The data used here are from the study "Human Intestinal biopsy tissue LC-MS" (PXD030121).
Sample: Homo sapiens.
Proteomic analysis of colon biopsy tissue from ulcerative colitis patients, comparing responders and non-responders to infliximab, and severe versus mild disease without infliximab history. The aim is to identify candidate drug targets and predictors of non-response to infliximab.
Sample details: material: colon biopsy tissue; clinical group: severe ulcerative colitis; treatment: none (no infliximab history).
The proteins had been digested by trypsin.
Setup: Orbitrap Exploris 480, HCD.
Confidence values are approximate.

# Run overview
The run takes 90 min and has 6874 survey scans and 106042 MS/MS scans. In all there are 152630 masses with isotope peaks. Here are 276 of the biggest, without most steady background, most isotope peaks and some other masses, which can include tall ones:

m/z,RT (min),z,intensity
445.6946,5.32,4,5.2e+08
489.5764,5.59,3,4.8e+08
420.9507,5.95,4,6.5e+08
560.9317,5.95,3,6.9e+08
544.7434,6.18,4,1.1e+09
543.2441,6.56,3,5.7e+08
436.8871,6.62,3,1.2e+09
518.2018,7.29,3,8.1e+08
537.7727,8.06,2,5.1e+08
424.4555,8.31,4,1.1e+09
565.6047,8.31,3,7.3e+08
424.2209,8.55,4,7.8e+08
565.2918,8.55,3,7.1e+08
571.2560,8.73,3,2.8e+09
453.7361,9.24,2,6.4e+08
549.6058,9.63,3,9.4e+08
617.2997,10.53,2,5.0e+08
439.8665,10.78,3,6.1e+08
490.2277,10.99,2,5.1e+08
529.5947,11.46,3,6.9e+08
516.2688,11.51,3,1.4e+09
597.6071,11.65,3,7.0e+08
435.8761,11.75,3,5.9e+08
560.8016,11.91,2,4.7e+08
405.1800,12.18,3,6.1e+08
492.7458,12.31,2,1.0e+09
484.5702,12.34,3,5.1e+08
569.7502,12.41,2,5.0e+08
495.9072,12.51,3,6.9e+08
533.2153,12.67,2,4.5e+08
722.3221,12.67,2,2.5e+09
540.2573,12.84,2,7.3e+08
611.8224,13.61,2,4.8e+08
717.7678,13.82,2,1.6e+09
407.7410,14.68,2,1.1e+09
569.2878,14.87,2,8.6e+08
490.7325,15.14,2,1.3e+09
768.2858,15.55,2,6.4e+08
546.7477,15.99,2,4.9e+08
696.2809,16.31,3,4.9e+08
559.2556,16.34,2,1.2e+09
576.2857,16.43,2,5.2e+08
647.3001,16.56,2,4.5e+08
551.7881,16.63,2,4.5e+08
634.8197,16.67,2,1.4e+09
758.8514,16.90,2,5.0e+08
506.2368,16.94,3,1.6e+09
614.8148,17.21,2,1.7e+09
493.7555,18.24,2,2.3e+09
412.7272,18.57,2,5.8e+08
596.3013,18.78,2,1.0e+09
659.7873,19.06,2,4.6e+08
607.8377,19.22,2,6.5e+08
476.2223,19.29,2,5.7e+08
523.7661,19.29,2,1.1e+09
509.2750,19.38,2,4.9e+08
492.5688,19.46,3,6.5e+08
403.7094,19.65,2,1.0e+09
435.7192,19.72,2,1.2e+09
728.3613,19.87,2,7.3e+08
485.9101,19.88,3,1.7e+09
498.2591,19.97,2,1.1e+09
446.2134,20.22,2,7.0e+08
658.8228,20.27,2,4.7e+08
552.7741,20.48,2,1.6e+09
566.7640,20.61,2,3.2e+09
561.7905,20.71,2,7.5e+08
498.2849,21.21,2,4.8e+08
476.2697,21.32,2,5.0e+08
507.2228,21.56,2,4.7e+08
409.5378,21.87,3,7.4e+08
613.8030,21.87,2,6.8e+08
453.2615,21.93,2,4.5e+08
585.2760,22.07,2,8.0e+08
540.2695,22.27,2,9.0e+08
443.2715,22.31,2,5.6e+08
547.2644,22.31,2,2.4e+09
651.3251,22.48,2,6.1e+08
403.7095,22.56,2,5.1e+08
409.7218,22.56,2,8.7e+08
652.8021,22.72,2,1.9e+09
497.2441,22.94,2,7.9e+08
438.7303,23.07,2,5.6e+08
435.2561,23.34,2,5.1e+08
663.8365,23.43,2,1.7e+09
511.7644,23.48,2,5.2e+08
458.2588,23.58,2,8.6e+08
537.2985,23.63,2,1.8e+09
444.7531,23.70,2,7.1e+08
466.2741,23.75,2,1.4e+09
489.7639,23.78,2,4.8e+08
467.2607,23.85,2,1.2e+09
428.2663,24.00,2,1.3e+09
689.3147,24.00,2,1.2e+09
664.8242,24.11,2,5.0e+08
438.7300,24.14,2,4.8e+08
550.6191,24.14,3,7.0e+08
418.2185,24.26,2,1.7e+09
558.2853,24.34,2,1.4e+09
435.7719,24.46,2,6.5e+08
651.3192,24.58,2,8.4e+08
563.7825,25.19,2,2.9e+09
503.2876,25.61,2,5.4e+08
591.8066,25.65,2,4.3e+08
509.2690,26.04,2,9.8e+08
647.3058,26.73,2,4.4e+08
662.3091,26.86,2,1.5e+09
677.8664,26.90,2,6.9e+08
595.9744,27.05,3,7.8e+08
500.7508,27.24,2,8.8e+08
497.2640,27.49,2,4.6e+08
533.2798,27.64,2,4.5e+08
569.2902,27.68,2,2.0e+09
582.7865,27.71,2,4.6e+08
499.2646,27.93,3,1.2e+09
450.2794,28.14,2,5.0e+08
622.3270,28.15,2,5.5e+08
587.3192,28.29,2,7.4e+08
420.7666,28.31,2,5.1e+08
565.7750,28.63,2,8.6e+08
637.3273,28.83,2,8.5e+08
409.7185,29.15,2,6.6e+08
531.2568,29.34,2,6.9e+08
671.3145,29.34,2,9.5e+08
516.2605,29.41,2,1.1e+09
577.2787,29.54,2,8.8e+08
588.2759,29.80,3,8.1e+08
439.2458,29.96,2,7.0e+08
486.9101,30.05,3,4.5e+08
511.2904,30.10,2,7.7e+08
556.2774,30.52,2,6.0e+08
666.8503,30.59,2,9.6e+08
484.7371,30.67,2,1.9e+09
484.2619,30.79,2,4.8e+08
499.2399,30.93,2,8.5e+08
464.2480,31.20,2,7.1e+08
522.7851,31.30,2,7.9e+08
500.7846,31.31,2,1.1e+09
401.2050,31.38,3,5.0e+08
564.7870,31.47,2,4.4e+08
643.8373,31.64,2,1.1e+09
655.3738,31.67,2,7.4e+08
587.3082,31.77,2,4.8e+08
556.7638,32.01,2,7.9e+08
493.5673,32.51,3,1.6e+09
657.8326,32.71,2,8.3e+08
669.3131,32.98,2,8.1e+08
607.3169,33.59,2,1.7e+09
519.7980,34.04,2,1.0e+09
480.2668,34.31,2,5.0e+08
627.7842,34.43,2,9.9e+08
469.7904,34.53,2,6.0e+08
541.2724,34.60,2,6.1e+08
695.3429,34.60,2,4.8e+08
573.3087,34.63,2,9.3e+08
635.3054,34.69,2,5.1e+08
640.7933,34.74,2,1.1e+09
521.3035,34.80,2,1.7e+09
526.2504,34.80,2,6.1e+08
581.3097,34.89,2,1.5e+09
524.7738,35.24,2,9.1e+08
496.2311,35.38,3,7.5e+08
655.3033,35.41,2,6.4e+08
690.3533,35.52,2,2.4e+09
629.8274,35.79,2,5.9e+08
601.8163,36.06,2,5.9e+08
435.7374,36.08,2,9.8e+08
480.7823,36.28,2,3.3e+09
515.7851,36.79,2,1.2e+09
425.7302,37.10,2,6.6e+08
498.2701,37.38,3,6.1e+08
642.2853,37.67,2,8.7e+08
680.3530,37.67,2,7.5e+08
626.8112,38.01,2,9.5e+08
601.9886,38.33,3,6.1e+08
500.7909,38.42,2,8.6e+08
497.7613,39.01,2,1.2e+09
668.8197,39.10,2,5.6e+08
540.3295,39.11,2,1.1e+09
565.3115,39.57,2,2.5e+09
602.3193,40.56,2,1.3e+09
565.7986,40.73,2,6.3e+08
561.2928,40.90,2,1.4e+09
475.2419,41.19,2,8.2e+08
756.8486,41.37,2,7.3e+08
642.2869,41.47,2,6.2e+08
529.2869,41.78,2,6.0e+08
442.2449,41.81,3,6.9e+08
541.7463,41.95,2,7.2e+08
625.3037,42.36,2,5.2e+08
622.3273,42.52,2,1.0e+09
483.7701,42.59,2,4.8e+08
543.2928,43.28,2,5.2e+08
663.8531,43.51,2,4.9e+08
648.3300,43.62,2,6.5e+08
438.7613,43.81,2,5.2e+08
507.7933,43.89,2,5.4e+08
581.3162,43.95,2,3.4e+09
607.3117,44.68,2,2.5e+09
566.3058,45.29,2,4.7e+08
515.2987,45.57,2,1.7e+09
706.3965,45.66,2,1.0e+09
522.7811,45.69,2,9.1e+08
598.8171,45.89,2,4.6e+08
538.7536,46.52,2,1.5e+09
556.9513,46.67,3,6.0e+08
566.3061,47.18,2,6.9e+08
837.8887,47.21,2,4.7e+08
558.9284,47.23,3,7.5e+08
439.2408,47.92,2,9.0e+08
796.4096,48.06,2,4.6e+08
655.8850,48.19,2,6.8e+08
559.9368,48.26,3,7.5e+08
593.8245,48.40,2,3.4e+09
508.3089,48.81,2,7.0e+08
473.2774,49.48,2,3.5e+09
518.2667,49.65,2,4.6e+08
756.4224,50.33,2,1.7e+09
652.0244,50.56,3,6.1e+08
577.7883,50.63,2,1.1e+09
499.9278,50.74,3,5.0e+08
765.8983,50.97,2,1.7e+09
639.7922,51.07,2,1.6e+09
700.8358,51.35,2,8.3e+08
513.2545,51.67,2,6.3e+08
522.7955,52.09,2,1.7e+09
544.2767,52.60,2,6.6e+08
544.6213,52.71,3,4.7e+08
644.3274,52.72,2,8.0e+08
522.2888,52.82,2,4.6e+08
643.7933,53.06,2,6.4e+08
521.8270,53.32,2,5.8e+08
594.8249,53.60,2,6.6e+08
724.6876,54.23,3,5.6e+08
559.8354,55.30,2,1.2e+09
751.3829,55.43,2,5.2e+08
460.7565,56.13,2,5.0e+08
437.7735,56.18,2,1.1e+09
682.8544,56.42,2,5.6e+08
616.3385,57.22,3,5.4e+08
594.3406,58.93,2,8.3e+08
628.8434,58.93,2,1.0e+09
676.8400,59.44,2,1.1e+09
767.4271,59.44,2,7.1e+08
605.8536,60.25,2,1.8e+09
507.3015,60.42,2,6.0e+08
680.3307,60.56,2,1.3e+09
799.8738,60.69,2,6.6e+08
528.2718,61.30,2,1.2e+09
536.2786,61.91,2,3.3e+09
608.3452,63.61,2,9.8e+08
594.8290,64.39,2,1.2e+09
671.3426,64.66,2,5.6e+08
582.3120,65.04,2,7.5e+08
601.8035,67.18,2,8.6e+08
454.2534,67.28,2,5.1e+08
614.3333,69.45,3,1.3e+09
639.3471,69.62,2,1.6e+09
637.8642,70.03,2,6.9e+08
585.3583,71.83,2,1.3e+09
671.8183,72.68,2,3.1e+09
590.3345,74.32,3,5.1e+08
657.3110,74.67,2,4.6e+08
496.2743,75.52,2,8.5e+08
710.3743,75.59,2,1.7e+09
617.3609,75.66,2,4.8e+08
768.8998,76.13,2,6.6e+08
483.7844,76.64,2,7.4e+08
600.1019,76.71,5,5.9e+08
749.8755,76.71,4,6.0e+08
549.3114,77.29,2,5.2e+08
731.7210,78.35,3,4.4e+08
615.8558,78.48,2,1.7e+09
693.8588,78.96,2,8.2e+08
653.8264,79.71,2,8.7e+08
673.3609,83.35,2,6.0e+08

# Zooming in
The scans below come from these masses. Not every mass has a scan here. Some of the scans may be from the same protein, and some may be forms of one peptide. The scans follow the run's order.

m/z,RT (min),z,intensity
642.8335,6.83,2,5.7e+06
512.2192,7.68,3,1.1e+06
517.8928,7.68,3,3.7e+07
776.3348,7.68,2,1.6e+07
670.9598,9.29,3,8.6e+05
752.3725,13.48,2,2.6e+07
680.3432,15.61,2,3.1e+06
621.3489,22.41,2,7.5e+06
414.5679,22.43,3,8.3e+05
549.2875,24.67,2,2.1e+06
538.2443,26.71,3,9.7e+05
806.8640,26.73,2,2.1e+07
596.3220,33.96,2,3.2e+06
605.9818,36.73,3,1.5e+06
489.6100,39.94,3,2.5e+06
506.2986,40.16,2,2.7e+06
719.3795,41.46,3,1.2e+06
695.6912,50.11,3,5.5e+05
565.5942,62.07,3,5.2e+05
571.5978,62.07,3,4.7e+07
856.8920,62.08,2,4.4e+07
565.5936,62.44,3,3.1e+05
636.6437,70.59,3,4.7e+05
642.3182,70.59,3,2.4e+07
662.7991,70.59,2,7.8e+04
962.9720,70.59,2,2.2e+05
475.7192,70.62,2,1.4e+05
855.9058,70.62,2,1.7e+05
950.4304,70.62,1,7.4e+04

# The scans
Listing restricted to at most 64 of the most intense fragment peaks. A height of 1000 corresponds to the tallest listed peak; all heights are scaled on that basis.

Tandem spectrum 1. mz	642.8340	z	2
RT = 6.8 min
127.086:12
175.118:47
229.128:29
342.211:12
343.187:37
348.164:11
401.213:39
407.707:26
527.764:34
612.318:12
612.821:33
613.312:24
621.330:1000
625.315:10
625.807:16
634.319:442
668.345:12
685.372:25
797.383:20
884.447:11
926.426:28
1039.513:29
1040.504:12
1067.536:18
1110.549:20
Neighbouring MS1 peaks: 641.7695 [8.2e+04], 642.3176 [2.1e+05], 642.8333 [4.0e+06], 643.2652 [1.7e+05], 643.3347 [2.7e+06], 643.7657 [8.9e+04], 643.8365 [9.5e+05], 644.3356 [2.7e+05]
What each peak is: 175.118: y1, 401.213: y3, 685.372: y5, 343.187: y5^2, 407.707: y6^2, 229.128: b2, 342.211: b3, 884.447: b7, 1110.549: b9, 668.345: y5-17, 797.383: y6-17, 926.426: y7-17, 1039.513: y8-17, 634.319: p-17^2
Top candidate: GK[Carbamyl]LEEQRPER (prob. 0.65) / [Carbamyl]-GKLEEQRPER (prob. 0.25)
From: Translationally-controlled tumor protein (TPT1, P13693)

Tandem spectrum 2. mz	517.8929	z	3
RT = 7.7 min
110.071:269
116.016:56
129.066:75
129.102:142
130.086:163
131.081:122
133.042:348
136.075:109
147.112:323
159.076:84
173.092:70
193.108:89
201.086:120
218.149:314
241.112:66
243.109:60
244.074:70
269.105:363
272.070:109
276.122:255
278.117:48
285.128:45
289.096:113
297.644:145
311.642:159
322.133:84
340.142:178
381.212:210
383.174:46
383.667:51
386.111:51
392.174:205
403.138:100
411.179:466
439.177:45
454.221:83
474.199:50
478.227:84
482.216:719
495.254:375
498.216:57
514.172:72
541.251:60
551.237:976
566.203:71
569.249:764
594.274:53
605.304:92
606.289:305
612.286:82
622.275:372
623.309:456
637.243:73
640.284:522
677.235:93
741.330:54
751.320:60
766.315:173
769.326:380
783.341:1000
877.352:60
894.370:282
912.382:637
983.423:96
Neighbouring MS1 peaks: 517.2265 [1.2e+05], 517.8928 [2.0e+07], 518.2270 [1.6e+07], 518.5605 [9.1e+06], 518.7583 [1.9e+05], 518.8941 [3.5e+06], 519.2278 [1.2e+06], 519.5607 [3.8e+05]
What each peak is: 147.112: y1, 218.149: y2, 381.212: y3, 495.254: y4, 623.309: y5, 783.341: y6, 392.174: y6^2, 912.382: y7, 983.423: y8, 269.105: b2, 340.142: b3, 411.179: b4, 482.216: b5, 569.249: b6, 285.128: b6^2, 640.284: b7, 769.326: b8, 129.102: y1-18, 130.086: y1-17, 478.227: y4-17, 606.289: y5-17, 766.315: y6-17, 894.370: y7-18, 322.133: b3-18, 551.237: b6-18, 276.122: b6-18^2, 622.275: b7-18, 311.642: b7-18^2, 751.320: b8-18, 241.112: a2, 454.221: a5, 541.251: a6, 612.286: a7, 741.330: a8, 131.081: AS-28 internal, 159.076: AS internal, 173.092: AE-28 internal, 201.086: AE internal, 243.109: QN internal, 289.096: C[Carbamidomethyl]Q internal, 403.138: C[Carbamidomethyl]QN internal, 566.203: C[Carbamidomethyl]QNY internal, 110.071: Imm-H, 133.042: Imm-C(cam), 136.075: Imm-Y
Top candidate: HMAAASAEC[Carbamidomethyl]QNYAK (prob. 0.99)
From: Ribosome-binding protein 1 (RRBP1, Q9P2E9)

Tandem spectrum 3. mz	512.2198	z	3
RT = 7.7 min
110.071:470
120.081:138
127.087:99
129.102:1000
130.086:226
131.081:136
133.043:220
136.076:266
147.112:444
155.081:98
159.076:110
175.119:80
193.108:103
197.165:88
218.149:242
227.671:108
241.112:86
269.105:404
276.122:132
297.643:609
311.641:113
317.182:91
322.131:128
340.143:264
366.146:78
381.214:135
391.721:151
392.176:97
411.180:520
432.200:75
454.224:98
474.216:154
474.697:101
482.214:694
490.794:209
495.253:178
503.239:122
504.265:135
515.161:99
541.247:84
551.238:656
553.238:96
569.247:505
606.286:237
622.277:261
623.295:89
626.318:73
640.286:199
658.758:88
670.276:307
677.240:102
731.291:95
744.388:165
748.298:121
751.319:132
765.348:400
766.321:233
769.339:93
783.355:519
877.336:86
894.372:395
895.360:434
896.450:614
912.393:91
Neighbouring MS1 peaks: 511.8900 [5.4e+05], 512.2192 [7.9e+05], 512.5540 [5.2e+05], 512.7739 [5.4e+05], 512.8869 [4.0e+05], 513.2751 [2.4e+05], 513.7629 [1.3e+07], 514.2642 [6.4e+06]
What each peak is: 147.112: y1, 218.149: y2, 381.214: y3, 495.253: y4, 606.286: y5, 766.321: y6, 895.360: y7, 269.105: b2, 340.143: b3, 411.180: b4, 482.214: b5, 569.247: b6, 640.286: b7, 769.339: b8, 129.102: y1-18, 130.086: y1-17, 877.336: y7-18, 474.697: y8-18^2, 322.131: b3-18, 551.238: b6-18, 276.122: b6-18^2, 622.277: b7-18, 311.641: b7-18^2, 751.319: b8-18, 241.112: a2, 454.224: a5, 131.081: AS-28 internal, 159.076: AS internal, 110.071: Imm-H, 133.043: Imm-C(cam), 136.076: Imm-Y
Top candidate: HMAAASAEC[Carbamidomethyl]Q[Ammonia-loss]NYAK (prob. 0.35)
From: Ribosome-binding protein 1 (RRBP1, Q9P2E9), if the peptide is right

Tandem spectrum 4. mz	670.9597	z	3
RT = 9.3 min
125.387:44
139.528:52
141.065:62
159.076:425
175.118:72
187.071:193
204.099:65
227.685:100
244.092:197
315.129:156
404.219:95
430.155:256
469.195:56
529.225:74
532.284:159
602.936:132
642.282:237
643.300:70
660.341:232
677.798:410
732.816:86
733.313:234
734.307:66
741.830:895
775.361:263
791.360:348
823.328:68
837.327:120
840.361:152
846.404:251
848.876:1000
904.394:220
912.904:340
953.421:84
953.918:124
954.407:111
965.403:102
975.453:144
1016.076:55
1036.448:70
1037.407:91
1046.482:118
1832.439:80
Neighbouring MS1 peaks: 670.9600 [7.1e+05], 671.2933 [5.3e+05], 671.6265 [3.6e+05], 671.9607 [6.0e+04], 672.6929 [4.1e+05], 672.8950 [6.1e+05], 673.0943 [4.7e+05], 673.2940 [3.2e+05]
What each peak is: no ion series assigned
Top candidate: none found

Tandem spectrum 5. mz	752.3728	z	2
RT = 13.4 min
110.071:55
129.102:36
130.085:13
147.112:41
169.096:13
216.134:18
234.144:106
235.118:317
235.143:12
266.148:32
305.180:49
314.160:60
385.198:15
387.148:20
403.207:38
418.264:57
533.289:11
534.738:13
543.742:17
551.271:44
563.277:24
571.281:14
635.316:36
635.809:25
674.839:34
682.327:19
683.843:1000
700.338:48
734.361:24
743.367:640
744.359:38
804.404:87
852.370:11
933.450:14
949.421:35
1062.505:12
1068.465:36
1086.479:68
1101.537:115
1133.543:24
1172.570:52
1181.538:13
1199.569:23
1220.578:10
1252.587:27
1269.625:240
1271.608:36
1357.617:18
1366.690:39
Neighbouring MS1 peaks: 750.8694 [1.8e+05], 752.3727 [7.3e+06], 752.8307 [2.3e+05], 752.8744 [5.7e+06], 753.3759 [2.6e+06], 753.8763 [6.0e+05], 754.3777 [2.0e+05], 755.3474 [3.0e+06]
What each peak is: 147.112: y1, 234.144: y2, 305.180: y3, 418.264: y4, 533.289: y5, 804.404: y8, 933.450: y9, 1101.537: y11, 551.271: y11^2, 1172.570: y12, 1269.625: y13, 635.316: y13^2, 683.843: y14^2, 235.118: b2, 403.207: b4, 700.338: b7, 1086.479: b11, 543.742: b11^2, 1199.569: b12, 635.809: b13^2, 129.102: y1-18, 130.085: y1-17, 216.134: y2-18, 674.839: y14-18^2, 314.160: b3-18, 385.198: b4-18, 682.327: b7-18, 1068.465: b11-18, 534.738: b11-18^2, 1252.587: b13-18, 743.367: p-18^2, 169.096: PA internal, 266.148: PPA internal, 387.148: PSSD internal, 563.277: PPAPAE internal, 110.071: Imm-H
Top candidate: HPPAPAEPSSDLASK (prob. 0.99)
From: Ribosome-binding protein 1 (RRBP1, Q9P2E9)

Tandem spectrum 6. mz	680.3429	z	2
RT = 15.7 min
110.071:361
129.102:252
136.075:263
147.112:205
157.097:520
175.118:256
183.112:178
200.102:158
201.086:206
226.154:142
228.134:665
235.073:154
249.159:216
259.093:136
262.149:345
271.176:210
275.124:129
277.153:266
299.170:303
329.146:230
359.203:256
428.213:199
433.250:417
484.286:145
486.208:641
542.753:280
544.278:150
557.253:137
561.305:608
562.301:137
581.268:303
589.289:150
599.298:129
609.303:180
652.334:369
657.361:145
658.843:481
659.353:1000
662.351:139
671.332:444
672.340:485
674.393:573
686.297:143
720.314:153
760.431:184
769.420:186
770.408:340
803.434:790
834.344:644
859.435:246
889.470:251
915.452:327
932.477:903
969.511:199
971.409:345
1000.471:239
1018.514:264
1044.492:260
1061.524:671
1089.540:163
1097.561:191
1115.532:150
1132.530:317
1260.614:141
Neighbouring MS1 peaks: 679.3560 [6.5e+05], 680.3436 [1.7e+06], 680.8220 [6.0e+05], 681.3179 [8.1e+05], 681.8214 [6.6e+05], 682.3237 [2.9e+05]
What each peak is: 175.118: y1, 262.149: y2, 433.250: y3, 561.305: y4, 674.393: y5, 803.434: y6, 932.477: y7, 1061.524: y8, 1260.614: y11, 157.097: b2, 228.134: b3, 299.170: b4, 428.213: b5, 557.253: b6, 686.297: b7, 544.278: y4-17, 657.361: y5-17, 915.452: y7-17, 1044.492: y8-17, 1115.532: y9-17, 129.102: a2, 271.176: a4, 200.102: GAA internal, 201.086: AE internal, 259.093: EE internal, 329.146: GAAE internal
Top candidate: VGAAEEELQK[Carbamyl]SR (prob. 0.90)
From: Ribosome-binding protein 1 (RRBP1, Q9P2E9)

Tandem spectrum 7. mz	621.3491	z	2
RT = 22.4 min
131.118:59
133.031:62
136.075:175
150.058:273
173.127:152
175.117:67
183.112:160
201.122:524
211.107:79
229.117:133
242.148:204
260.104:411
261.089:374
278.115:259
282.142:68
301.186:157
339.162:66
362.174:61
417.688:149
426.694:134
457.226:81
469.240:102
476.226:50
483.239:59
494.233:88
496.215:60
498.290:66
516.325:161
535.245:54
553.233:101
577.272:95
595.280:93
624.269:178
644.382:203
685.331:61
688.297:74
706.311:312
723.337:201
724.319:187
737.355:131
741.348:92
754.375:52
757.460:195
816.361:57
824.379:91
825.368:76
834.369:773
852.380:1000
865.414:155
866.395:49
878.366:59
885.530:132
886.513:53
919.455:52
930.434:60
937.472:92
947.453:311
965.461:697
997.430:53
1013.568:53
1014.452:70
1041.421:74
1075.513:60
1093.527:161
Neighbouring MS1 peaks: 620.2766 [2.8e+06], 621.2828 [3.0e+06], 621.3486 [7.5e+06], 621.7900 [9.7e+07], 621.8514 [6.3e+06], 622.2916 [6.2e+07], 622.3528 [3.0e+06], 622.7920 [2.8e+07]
What each peak is: 175.117: y1, 516.325: y4, 644.382: y5, 757.460: y6, 885.530: y7, 1013.568: y8, 229.117: b2, 211.107: b2-18, 339.162: b3-18, 937.472: b8-17, 469.240: b8-17^2, 201.122: a2
Top candidate: EVQQLQGK[Carbamyl]IR (prob. 0.90)
From: Ribosome-binding protein 1 (RRBP1, Q9P2E9)

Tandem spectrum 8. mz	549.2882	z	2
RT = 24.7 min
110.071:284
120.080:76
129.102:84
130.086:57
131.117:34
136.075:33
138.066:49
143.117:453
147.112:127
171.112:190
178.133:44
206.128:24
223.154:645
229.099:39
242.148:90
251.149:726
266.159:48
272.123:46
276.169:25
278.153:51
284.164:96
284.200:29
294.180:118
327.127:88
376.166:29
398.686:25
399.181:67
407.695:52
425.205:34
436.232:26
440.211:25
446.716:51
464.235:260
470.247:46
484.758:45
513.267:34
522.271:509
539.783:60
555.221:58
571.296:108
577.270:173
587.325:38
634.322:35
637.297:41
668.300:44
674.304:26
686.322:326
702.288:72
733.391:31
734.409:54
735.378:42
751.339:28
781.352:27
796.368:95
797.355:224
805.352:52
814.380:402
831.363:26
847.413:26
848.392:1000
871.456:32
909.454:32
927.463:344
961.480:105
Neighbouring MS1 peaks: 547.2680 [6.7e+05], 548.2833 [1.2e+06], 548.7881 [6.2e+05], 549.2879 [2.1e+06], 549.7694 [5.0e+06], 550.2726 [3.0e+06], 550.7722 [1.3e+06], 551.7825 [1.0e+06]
What each peak is: 147.112: y1, 470.247: y3, 571.296: y4, 686.322: y5, 814.380: y6, 407.695: y6^2, 927.463: y7, 464.235: y7^2, 171.112: b2, 129.102: y1-18, 130.086: y1-17, 266.159: y2-18, 796.368: y6-18, 797.355: y6-17, 398.686: y6-18^2, 399.181: y6-17^2, 909.454: y7-18, 143.117: a2, 110.071: Imm-H
Top candidate: GIIQDTWHK (prob. 0.99)
From: Ribosome-binding protein 1 (RRBP1, Q9P2E9)

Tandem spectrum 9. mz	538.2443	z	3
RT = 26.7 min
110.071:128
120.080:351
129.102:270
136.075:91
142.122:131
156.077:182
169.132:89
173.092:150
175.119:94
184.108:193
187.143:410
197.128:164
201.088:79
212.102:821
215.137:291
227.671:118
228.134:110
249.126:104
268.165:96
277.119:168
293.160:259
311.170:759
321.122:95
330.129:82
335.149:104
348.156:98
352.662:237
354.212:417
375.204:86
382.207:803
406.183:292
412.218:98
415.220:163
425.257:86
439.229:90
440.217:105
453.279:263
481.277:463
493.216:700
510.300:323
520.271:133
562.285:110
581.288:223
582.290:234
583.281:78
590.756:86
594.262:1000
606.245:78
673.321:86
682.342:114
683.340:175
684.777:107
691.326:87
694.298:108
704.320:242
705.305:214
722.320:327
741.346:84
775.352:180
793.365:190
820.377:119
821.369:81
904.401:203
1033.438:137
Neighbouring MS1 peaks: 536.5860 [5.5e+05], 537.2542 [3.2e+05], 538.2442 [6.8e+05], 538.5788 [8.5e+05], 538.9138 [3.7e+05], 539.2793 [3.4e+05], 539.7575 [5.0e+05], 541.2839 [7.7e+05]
What each peak is: 175.119: y1, 335.149: y2, 406.183: y3, 493.216: y4, 594.262: y5, 722.320: y6, 793.365: y7, 215.137: b2, 415.220: b4, 562.285: b5, 691.326: b6, 820.377: b7, 704.320: y6-18, 705.305: y6-17, 352.662: y6-18^2, 775.352: y7-18, 904.401: y8-18, 1033.438: y9-18, 590.756: y10-18^2, 197.128: b2-18, 268.165: b3-18, 673.321: b6-18, 187.143: a2, 173.092: TA internal, 201.088: AE internal, 277.119: EF internal, 330.129: EEA internal, 348.156: AEF internal, 120.080: Imm-F
Top candidate: LTAEFEEAQTSAC[Carbamidomethyl]R (prob. 0.99)
From: Ribosome-binding protein 1 (RRBP1, Q9P2E9)

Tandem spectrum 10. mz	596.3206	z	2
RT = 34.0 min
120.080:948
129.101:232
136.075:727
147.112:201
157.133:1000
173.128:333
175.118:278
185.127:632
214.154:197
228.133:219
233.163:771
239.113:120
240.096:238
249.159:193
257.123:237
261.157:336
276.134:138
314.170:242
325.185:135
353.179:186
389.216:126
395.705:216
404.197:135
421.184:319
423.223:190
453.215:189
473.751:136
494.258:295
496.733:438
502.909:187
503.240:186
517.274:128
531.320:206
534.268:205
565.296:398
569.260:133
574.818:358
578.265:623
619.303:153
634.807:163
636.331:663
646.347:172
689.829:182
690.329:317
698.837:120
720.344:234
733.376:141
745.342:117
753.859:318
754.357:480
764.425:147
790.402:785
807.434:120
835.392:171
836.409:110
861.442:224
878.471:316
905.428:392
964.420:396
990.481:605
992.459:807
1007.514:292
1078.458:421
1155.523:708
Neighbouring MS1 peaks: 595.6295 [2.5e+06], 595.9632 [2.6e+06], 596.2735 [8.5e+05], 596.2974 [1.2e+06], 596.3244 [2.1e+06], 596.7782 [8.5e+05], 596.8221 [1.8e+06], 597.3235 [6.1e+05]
What each peak is: 147.112: y1, 423.223: y3, 494.258: y4, 565.296: y5, 636.331: y6, 807.434: y7, 878.471: y8, 1007.514: y9, 185.127: b2, 314.170: b3, 129.101: y1-18, 619.303: y6-17, 790.402: y7-17, 395.705: y7-17^2, 861.442: y8-17, 990.481: y9-17, 157.133: a2, 120.080: Imm-F
Top candidate: ALEAK[Carbamyl]AAAFEK (prob. 0.90)
From: Ribosome-binding protein 1 (RRBP1, Q9P2E9)

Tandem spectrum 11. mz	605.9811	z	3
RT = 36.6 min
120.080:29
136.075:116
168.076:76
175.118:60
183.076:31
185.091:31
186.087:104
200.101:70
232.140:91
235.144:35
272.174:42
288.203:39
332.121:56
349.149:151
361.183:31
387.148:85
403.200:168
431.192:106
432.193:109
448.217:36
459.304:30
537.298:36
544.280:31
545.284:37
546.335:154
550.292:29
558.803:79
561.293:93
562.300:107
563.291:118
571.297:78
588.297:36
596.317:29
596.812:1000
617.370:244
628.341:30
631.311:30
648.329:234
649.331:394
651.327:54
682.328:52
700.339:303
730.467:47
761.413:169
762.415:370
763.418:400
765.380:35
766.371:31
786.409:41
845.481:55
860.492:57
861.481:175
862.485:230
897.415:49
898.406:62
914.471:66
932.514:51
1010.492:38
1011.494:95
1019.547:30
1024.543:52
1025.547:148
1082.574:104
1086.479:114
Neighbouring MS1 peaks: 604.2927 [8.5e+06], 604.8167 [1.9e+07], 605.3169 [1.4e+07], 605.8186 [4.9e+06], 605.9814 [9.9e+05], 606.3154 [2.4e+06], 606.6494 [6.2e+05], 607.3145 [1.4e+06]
Relative to scan 5, the neutral mass is about 312.19 Da heavier. The peaks in common include that scan's b7 and b11. Moved by the same mass: that scan's y1 to 459.304 (y3 here), y2 to 546.335 (y4 here), y3 to 617.370 (y5 here), y5 to 845.481 (y7 here).
What each peak is: 175.118: y1, 288.203: y2, 459.304: y3, 546.335: y4, 617.370: y5, 845.481: y7, 932.514: y8, 1019.547: y9, 558.803: y10^2, 571.297: b6, 700.339: b7, 1086.479: b11, 550.292: y10-17^2, 682.328: b7-18
Top candidate: HPPAPAEPSSDLASK[Carbamyl]LR (prob. 0.90)
From: Ribosome-binding protein 1 (RRBP1, Q9P2E9)

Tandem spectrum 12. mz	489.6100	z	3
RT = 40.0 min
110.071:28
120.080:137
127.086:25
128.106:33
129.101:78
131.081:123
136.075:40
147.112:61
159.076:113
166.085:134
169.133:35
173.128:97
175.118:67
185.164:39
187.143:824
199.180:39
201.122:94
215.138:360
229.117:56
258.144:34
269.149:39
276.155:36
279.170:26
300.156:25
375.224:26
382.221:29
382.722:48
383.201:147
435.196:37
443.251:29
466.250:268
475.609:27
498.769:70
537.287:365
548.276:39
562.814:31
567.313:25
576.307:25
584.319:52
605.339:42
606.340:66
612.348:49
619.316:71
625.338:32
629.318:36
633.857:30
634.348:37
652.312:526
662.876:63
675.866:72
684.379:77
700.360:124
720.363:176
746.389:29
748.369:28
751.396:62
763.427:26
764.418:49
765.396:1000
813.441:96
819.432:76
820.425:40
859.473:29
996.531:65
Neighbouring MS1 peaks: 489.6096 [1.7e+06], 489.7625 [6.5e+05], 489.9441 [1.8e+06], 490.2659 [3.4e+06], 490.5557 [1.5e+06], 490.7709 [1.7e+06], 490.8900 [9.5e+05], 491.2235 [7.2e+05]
What each peak is: 147.112: y1, 276.155: y2, 375.224: y3, 746.389: y6, 859.473: y7, 996.531: y8, 498.769: y8^2, 584.319: y9^2, 633.857: y10^2, 684.379: y11^2, 201.122: b2, 129.101: y1-18, 258.144: y2-18, 625.338: y10-17^2, 675.866: y11-17^2, 173.128: a2, 110.071: Imm-H
Top candidate: VTVK[Carbamyl]HLEEIVEK (prob. 0.40)
From: Ribosome-binding protein 1 (RRBP1, Q9P2E9), if the peptide is right

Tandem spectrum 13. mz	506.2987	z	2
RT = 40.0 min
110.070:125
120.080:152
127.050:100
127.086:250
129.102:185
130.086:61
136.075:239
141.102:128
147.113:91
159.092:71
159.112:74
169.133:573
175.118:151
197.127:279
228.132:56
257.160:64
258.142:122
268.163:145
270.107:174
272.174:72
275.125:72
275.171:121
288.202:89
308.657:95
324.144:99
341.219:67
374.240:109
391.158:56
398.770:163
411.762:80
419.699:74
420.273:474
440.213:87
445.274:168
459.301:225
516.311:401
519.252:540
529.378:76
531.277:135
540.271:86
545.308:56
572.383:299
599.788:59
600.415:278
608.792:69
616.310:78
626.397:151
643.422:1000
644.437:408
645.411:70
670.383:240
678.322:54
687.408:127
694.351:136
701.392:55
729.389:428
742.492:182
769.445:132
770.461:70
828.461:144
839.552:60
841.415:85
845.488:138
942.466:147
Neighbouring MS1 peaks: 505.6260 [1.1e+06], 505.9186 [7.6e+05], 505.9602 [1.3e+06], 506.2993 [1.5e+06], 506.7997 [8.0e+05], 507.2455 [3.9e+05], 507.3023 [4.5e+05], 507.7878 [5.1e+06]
What each peak is: 175.118: y1, 459.301: y3, 572.383: y4, 643.422: y5, 742.492: y6, 839.552: y7, 420.273: y7^2, 270.107: b3, 440.213: b5, 626.397: y5-17, 411.762: y7-17^2, 268.163: PVA internal
Top candidate: GDPVAILK[Carbamyl]R (prob. 0.90)
From: Ribosome-binding protein 1 (RRBP1, Q9P2E9)

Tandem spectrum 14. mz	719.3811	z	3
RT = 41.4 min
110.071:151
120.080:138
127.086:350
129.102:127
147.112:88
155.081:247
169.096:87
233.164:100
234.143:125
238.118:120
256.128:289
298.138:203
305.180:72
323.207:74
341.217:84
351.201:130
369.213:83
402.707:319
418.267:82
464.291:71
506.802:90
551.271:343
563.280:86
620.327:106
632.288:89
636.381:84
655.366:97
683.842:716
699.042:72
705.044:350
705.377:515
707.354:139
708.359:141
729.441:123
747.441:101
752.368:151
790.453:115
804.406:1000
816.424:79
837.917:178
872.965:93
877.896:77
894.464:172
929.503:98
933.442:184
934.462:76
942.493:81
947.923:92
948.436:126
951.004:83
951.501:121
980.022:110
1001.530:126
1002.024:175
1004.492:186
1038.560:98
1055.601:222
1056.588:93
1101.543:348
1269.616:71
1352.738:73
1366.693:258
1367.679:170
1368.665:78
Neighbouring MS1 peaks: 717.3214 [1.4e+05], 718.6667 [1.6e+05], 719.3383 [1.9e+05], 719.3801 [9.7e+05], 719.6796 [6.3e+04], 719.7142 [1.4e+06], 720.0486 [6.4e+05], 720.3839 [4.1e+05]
Against scan 5, the neutral mass is about 652.39 Da heavier. Recurring here: that scan's y3, y4, y8, y9, y11, y11^2, y13 and y14^2. Shifted by that mass: scan 5's b4 to 1055.601 (b10 here), b7 to 1352.738 (b13 here).
What each peak is: 147.112: y1, 234.143: y2, 305.180: y3, 418.267: y4, 620.327: y6, 707.354: y7, 804.406: y8, 402.707: y8^2, 933.442: y9, 1004.492: y10, 1101.543: y11, 551.271: y11^2, 1269.616: y13, 1366.693: y14, 683.842: y14^2, 752.368: y15^2, 837.917: y16^2, 894.464: y17^2, 951.004: y18^2, 1001.530: y19^2, 155.081: b2, 256.128: b3, 369.213: b4, 790.453: b7, 1055.601: b10, 1352.738: b13, 129.102: y1-18, 942.493: y18-17^2, 238.118: b3-18, 351.201: b4-18, 464.291: b5-18, 1038.560: b10-17, 127.086: a2, 341.217: a4, 169.096: PA internal, 298.138: PAE internal, 563.280: PPAPAE internal, 110.071: Imm-H, 951.501: y18^2 iso1, 1002.024: y19^2 iso1
Top candidate: GPTLLK[Carbamyl]HPPAPAEPSSDLASK (prob. 0.90)
From: Ribosome-binding protein 1 (RRBP1, Q9P2E9)

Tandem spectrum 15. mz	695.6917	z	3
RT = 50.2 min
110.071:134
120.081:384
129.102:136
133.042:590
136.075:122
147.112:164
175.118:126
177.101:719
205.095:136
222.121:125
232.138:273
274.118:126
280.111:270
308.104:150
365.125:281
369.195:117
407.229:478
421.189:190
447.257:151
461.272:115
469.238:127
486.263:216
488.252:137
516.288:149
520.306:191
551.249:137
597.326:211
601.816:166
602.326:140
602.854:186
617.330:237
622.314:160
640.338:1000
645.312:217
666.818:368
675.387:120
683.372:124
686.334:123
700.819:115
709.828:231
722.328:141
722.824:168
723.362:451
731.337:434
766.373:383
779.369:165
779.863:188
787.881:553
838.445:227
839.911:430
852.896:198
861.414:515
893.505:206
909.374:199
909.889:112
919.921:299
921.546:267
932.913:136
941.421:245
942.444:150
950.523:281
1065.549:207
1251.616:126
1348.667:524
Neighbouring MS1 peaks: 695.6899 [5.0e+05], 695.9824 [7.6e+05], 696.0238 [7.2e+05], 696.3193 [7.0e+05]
What each peak is: 147.112: y1, 407.229: y3, 520.306: y4, 683.372: y5, 893.505: y7, 447.257: y7^2, 950.523: y8, 1065.549: y9, 1251.616: y11, 1348.667: y12, 723.362: y13^2, 486.263: b4, 640.338: b6, 369.195: b7^2, 645.312: b13^2, 839.911: b16^2, 129.102: y1-18, 469.238: b4-17, 136.075: Imm-Y
Top candidate: K[Carbamyl]KGEPGPPDADGPLYLPYK (prob. 0.50) / KK[Carbamyl]GEPGPPDADGPLYLPYK (prob. 0.35)
From: Ribosome-binding protein 1 (RRBP1, Q9P2E9)

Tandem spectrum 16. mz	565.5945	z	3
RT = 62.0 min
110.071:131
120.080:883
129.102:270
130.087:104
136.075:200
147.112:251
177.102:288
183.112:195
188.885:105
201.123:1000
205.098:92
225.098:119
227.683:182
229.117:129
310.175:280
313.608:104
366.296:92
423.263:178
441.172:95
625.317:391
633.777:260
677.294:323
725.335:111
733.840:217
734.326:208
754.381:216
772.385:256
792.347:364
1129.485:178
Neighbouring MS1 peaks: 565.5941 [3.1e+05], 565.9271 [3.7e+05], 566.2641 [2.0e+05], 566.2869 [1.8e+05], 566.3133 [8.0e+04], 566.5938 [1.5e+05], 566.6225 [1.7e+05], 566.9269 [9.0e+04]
What each peak is: 147.112: y1, 310.175: y2, 423.263: y3, 625.317: y5, 772.385: y6, 1129.485: y9, 633.777: y10^2, 677.294: y11^2, 229.117: b2, 792.347: b7, 129.102: y1-18, 130.087: y1-17, 754.381: y6-18, 201.123: a2, 225.098: SH internal, 110.071: Imm-H, 120.080: Imm-F, 136.075: Imm-Y
Top candidate: DLISHD[Dehydrated]EMFSDIYK (prob. 0.55) / DLISHDE[Dehydrated]MFSDIYK (prob. 0.30)
From: Translationally-controlled tumor protein (TPT1, P13693)

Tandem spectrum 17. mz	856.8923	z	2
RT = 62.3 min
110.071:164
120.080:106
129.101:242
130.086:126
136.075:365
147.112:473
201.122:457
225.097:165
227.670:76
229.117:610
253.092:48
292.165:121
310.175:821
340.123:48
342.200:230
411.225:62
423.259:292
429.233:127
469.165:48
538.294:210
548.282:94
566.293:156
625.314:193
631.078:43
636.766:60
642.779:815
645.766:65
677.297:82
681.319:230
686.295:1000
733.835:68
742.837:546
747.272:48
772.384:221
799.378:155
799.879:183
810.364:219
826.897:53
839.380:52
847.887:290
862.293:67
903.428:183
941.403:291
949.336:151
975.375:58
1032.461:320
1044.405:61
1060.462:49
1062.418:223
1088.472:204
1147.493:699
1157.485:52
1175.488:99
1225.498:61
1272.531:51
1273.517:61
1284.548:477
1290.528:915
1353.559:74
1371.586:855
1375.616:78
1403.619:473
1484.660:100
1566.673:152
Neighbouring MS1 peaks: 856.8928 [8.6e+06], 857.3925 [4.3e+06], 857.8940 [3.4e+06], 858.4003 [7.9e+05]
What each peak is: 147.112: y1, 310.175: y2, 423.259: y3, 625.314: y5, 772.384: y6, 903.428: y7, 1032.461: y8, 1147.493: y9, 1284.548: y10, 642.779: y10^2, 1371.586: y11, 686.295: y11^2, 1484.660: y12, 742.837: y12^2, 799.378: y13^2, 229.117: b2, 342.200: b3, 429.233: b4, 566.293: b5, 681.319: b6, 810.364: b7, 941.403: b8, 1088.472: b9, 1175.488: b10, 1290.528: b11, 645.766: b11^2, 1403.619: b12, 1566.673: b13, 129.101: y1-18, 130.086: y1-17, 292.165: y2-18, 1353.559: y11-18, 677.297: y11-18^2, 733.835: y12-18^2, 411.225: b4-18, 548.282: b5-18, 1157.485: b10-18, 636.766: b11-18^2, 201.122: a2, 538.294: a5, 1375.616: a12, 847.887: p-18^2, 225.097: SH internal, 253.092: HD internal, 340.123: SHD internal, 469.165: SHDE internal, 110.071: Imm-H, 120.080: Imm-F, 136.075: Imm-Y, 799.879: y13^2 iso1
Top candidate: DLISHDEMFSDIYK (prob. 0.99)
From: Translationally-controlled tumor protein (TPT1, P13693)

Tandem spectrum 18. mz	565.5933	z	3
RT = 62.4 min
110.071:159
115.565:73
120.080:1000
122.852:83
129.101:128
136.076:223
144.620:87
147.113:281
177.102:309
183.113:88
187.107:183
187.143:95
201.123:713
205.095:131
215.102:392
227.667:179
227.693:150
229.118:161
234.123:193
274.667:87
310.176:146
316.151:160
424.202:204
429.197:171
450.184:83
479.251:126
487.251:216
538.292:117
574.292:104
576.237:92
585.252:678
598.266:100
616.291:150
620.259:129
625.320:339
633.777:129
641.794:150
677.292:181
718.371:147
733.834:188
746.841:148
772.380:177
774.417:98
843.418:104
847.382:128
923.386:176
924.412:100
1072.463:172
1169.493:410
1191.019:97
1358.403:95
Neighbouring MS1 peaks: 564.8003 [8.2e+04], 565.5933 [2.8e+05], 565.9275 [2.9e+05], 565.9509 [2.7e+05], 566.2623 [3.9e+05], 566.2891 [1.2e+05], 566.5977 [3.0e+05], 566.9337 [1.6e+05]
Compared with scan 17, the neutral mass is about 18.01 Da lighter. Recurring here: that scan's b2, y1, y2, y5 and y6. Shifted by that mass, divided by the ion's charge: that scan's b8 to 923.386, y10^2 to 633.777, y11^2 to 677.292, y12^2 to 733.834.
What each peak is: 147.113: y1, 310.176: y2, 538.292: y4, 625.320: y5, 772.380: y6, 633.777: y10^2, 677.292: y11^2, 733.834: y12^2, 229.118: b2, 923.386: b8, 129.101: y1-18, 201.123: a2, 316.151: SDI internal, 110.071: Imm-H, 120.080: Imm-F, 136.076: Imm-Y
Top candidate: DLISHD[Dehydrated]EMFSDIYK (prob. 0.55) / DLISHDE[Dehydrated]MFSDIYK (prob. 0.30)
From: Translationally-controlled tumor protein (TPT1, P13693)

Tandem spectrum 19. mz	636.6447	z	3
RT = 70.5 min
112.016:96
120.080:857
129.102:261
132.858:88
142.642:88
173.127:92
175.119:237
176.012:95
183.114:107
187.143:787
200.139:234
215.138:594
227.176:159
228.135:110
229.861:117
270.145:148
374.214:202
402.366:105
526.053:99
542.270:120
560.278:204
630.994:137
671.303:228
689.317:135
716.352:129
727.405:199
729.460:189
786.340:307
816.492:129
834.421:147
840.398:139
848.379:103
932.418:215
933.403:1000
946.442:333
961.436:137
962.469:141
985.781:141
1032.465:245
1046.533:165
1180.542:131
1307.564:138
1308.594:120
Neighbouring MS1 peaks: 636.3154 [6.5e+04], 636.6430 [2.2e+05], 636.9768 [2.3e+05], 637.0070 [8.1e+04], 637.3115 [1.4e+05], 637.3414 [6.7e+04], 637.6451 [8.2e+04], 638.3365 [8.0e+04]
What each peak is: 175.119: y1, 374.214: y3, 560.278: y5, 689.317: y6, 786.340: y7, 933.403: y8, 1032.465: y9, 1307.564: y12, 215.138: b2, 542.270: y5-18, 671.303: y6-18, 187.143: a2, 120.080: Imm-F
Top candidate: TLVSTVGSMVFN[Ammonia-loss]EGEAQR (prob. 0.75)
From: Ribosome-binding protein 1 (RRBP1, Q9P2E9), if the peptide is right

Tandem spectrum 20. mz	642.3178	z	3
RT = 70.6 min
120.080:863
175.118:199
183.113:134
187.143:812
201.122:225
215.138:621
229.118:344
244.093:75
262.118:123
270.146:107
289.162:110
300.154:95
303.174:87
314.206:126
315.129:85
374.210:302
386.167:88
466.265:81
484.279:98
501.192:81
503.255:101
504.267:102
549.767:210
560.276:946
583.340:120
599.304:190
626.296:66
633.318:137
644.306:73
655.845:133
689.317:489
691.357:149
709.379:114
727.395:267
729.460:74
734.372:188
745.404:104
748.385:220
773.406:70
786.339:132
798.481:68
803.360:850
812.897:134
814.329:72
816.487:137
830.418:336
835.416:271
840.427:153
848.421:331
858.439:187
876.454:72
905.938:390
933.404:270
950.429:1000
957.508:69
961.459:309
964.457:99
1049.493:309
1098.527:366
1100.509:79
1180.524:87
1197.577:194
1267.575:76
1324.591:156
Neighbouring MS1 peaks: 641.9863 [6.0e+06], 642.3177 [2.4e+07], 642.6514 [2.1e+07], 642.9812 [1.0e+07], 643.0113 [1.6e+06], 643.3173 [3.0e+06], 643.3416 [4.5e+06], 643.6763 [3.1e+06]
What each peak is: 175.118: y1, 303.174: y2, 374.210: y3, 503.255: y4, 560.276: y5, 689.317: y6, 803.360: y7, 950.429: y8, 1049.493: y9, 1180.524: y10, 1267.575: y11, 1324.591: y12, 215.138: b2, 314.206: b3, 745.404: b8, 876.454: b9, 786.339: y7-17, 933.404: y8-17, 484.279: b5-18, 583.340: b6-18, 727.395: b8-18, 858.439: b9-18, 957.508: b10-18, 187.143: a2, 183.113: TV-18 internal, 201.122: TV internal, 244.093: NE internal, 262.118: FN internal, 386.167: GEAQ internal, 120.080: Imm-F
Top candidate: TLVSTVGSMVFNEGEAQR (prob. 0.99)
From: Ribosome-binding protein 1 (RRBP1, Q9P2E9)
Another precursor seems to contribute: LDAENAIVHMGGQWLGGR/3 at m/z 641.99, with 229.118: b2, 289.162: y3, 300.154: b3, 773.406: y7, 830.418: y8, 961.459: y9, 1098.527: y10

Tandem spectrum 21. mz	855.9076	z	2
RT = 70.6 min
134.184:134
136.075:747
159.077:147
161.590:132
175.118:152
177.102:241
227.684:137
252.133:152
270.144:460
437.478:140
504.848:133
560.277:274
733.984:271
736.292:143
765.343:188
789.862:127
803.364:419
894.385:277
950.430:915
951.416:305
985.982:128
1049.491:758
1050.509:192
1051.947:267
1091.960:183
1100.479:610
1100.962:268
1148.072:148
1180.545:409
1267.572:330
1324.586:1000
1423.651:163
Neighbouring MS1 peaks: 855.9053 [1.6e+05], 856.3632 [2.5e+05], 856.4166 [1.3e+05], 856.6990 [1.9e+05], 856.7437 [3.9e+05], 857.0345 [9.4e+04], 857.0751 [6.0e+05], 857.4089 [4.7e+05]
Compared with scan 20, the neutral mass is about 214.13 Da lighter. Shared peaks include that scan's y1, y5, y7, y8, y9, y10, y11 and y12.
What each peak is: 175.118: y1, 560.277: y5, 803.364: y7, 950.430: y8, 1049.491: y9, 1180.545: y10, 1267.572: y11, 1324.586: y12, 1423.651: y13, 270.144: b3-18
Top candidate: VSTVGSMVFNEGEAQR (prob. 0.99)
From: Ribosome-binding protein 1 (RRBP1, Q9P2E9)

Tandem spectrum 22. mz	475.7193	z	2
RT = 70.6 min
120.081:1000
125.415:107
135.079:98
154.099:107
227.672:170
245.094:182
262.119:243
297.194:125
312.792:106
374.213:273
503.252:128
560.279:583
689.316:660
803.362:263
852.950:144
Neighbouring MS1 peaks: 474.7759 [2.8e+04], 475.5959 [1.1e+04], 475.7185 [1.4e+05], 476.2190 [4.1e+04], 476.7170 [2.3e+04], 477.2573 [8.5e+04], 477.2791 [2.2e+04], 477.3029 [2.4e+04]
Relative to scan 20, this peptide measures about 974.51 Da lighter. The peaks in common include scan 20's y3, y4, y5, y6 and y7.
What each peak is: 374.213: y3, 503.252: y4, 560.279: y5, 689.316: y6, 803.362: y7, 262.119: b2, 245.094: b2-17, 120.081: Imm-F
Top candidate: FNEGEAQR (prob. 0.99)
From: Ribosome-binding protein 1 (RRBP1, Q9P2E9)

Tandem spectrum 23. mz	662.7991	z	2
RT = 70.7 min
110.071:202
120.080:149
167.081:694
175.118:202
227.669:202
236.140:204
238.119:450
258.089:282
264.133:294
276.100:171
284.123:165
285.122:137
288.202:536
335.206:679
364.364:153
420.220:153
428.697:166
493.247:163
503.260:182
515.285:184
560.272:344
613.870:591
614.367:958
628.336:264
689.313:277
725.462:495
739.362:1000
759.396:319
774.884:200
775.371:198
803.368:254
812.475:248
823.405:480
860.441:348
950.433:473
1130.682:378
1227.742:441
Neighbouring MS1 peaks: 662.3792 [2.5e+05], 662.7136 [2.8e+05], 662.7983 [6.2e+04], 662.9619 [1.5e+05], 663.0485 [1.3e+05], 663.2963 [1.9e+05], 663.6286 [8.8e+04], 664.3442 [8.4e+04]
Relative to scan 22, this peptide measures about 374.16 Da heavier. Recurring here: that scan's y4, y5, y6 and y7.
What each peak is: 175.118: y1, 503.260: y4, 560.272: y5, 689.313: y6, 803.368: y7, 950.433: y8, 276.100: b3, 258.089: b3-18, 120.080: Imm-F
Top candidate: GSMVFNEGEAQR (prob. 0.99)
From: Ribosome-binding protein 1 (RRBP1, Q9P2E9)

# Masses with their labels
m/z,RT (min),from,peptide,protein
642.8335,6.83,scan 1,GK[Carbamyl]LEEQRPER (site uncertain),TPT1
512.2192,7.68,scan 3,HMAAASAEC[Carbamidomethyl]Q[Ammonia-loss]NYAK (only a guess),"RRBP1, if the peptide is right"
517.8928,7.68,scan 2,HMAAASAEC[Carbamidomethyl]QNYAK,RRBP1
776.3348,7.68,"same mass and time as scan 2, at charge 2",HMAAASAEC[Carbamidomethyl]QNYAK,RRBP1
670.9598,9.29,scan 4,unknown,-
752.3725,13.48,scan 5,HPPAPAEPSSDLASK,RRBP1
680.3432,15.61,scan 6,VGAAEEELQK[Carbamyl]SR,RRBP1
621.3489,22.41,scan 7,EVQQLQGK[Carbamyl]IR,RRBP1
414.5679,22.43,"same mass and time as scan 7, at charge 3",EVQQLQGK[Carbamyl]IR,RRBP1
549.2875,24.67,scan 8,GIIQDTWHK,RRBP1
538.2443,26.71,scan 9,LTAEFEEAQTSAC[Carbamidomethyl]R,RRBP1
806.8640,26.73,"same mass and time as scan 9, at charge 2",LTAEFEEAQTSAC[Carbamidomethyl]R,RRBP1
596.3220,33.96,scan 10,ALEAK[Carbamyl]AAAFEK,RRBP1
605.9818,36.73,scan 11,HPPAPAEPSSDLASK[Carbamyl]LR,RRBP1
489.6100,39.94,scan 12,VTVK[Carbamyl]HLEEIVEK (only a guess),"RRBP1, if the peptide is right"
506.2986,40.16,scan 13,GDPVAILK[Carbamyl]R,RRBP1
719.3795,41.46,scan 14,GPTLLK[Carbamyl]HPPAPAEPSSDLASK,RRBP1
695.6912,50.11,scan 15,K[Carbamyl]KGEPGPPDADGPLYLPYK (site uncertain),RRBP1
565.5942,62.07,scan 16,DLISHD[Dehydrated]EMFSDIYK (site uncertain),TPT1
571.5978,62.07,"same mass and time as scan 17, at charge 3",DLISHDEMFSDIYK,TPT1
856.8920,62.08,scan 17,DLISHDEMFSDIYK,TPT1
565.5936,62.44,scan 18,DLISHD[Dehydrated]EMFSDIYK (site uncertain),TPT1
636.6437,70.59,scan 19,TLVSTVGSMVFN[Ammonia-loss]EGEAQR (uncertain),"RRBP1, if the peptide is right"
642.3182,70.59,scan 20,TLVSTVGSMVFNEGEAQR,RRBP1
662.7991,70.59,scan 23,GSMVFNEGEAQR,RRBP1
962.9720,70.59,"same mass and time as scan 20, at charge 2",TLVSTVGSMVFNEGEAQR,RRBP1
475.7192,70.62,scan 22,FNEGEAQR,RRBP1
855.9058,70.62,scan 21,VSTVGSMVFNEGEAQR,RRBP1
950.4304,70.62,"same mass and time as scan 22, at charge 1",FNEGEAQR,RRBP1

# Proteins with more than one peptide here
- Scans 1, 16, 17 and 18: 2 peptides of Translationally-controlled tumor protein (TPT1, P13693). These scans cover residues 6-19 and 101-110 of its 172 residues.
- Scans 2, 5, 6, 7, 8, 9, 10, 11, 13, 14, 15, 20, 21, 22 and 23: 15 peptides of Ribosome-binding protein 1 (RRBP1, Q9P2E9). These scans cover residues 633-669, 679-687, 692-700, 772-781, 854-864, 1093-1115, 1160-1171, 1208-1221 and 1311-1324 of its 1410 residues. Scans 3, 12 and 19 may belong here too.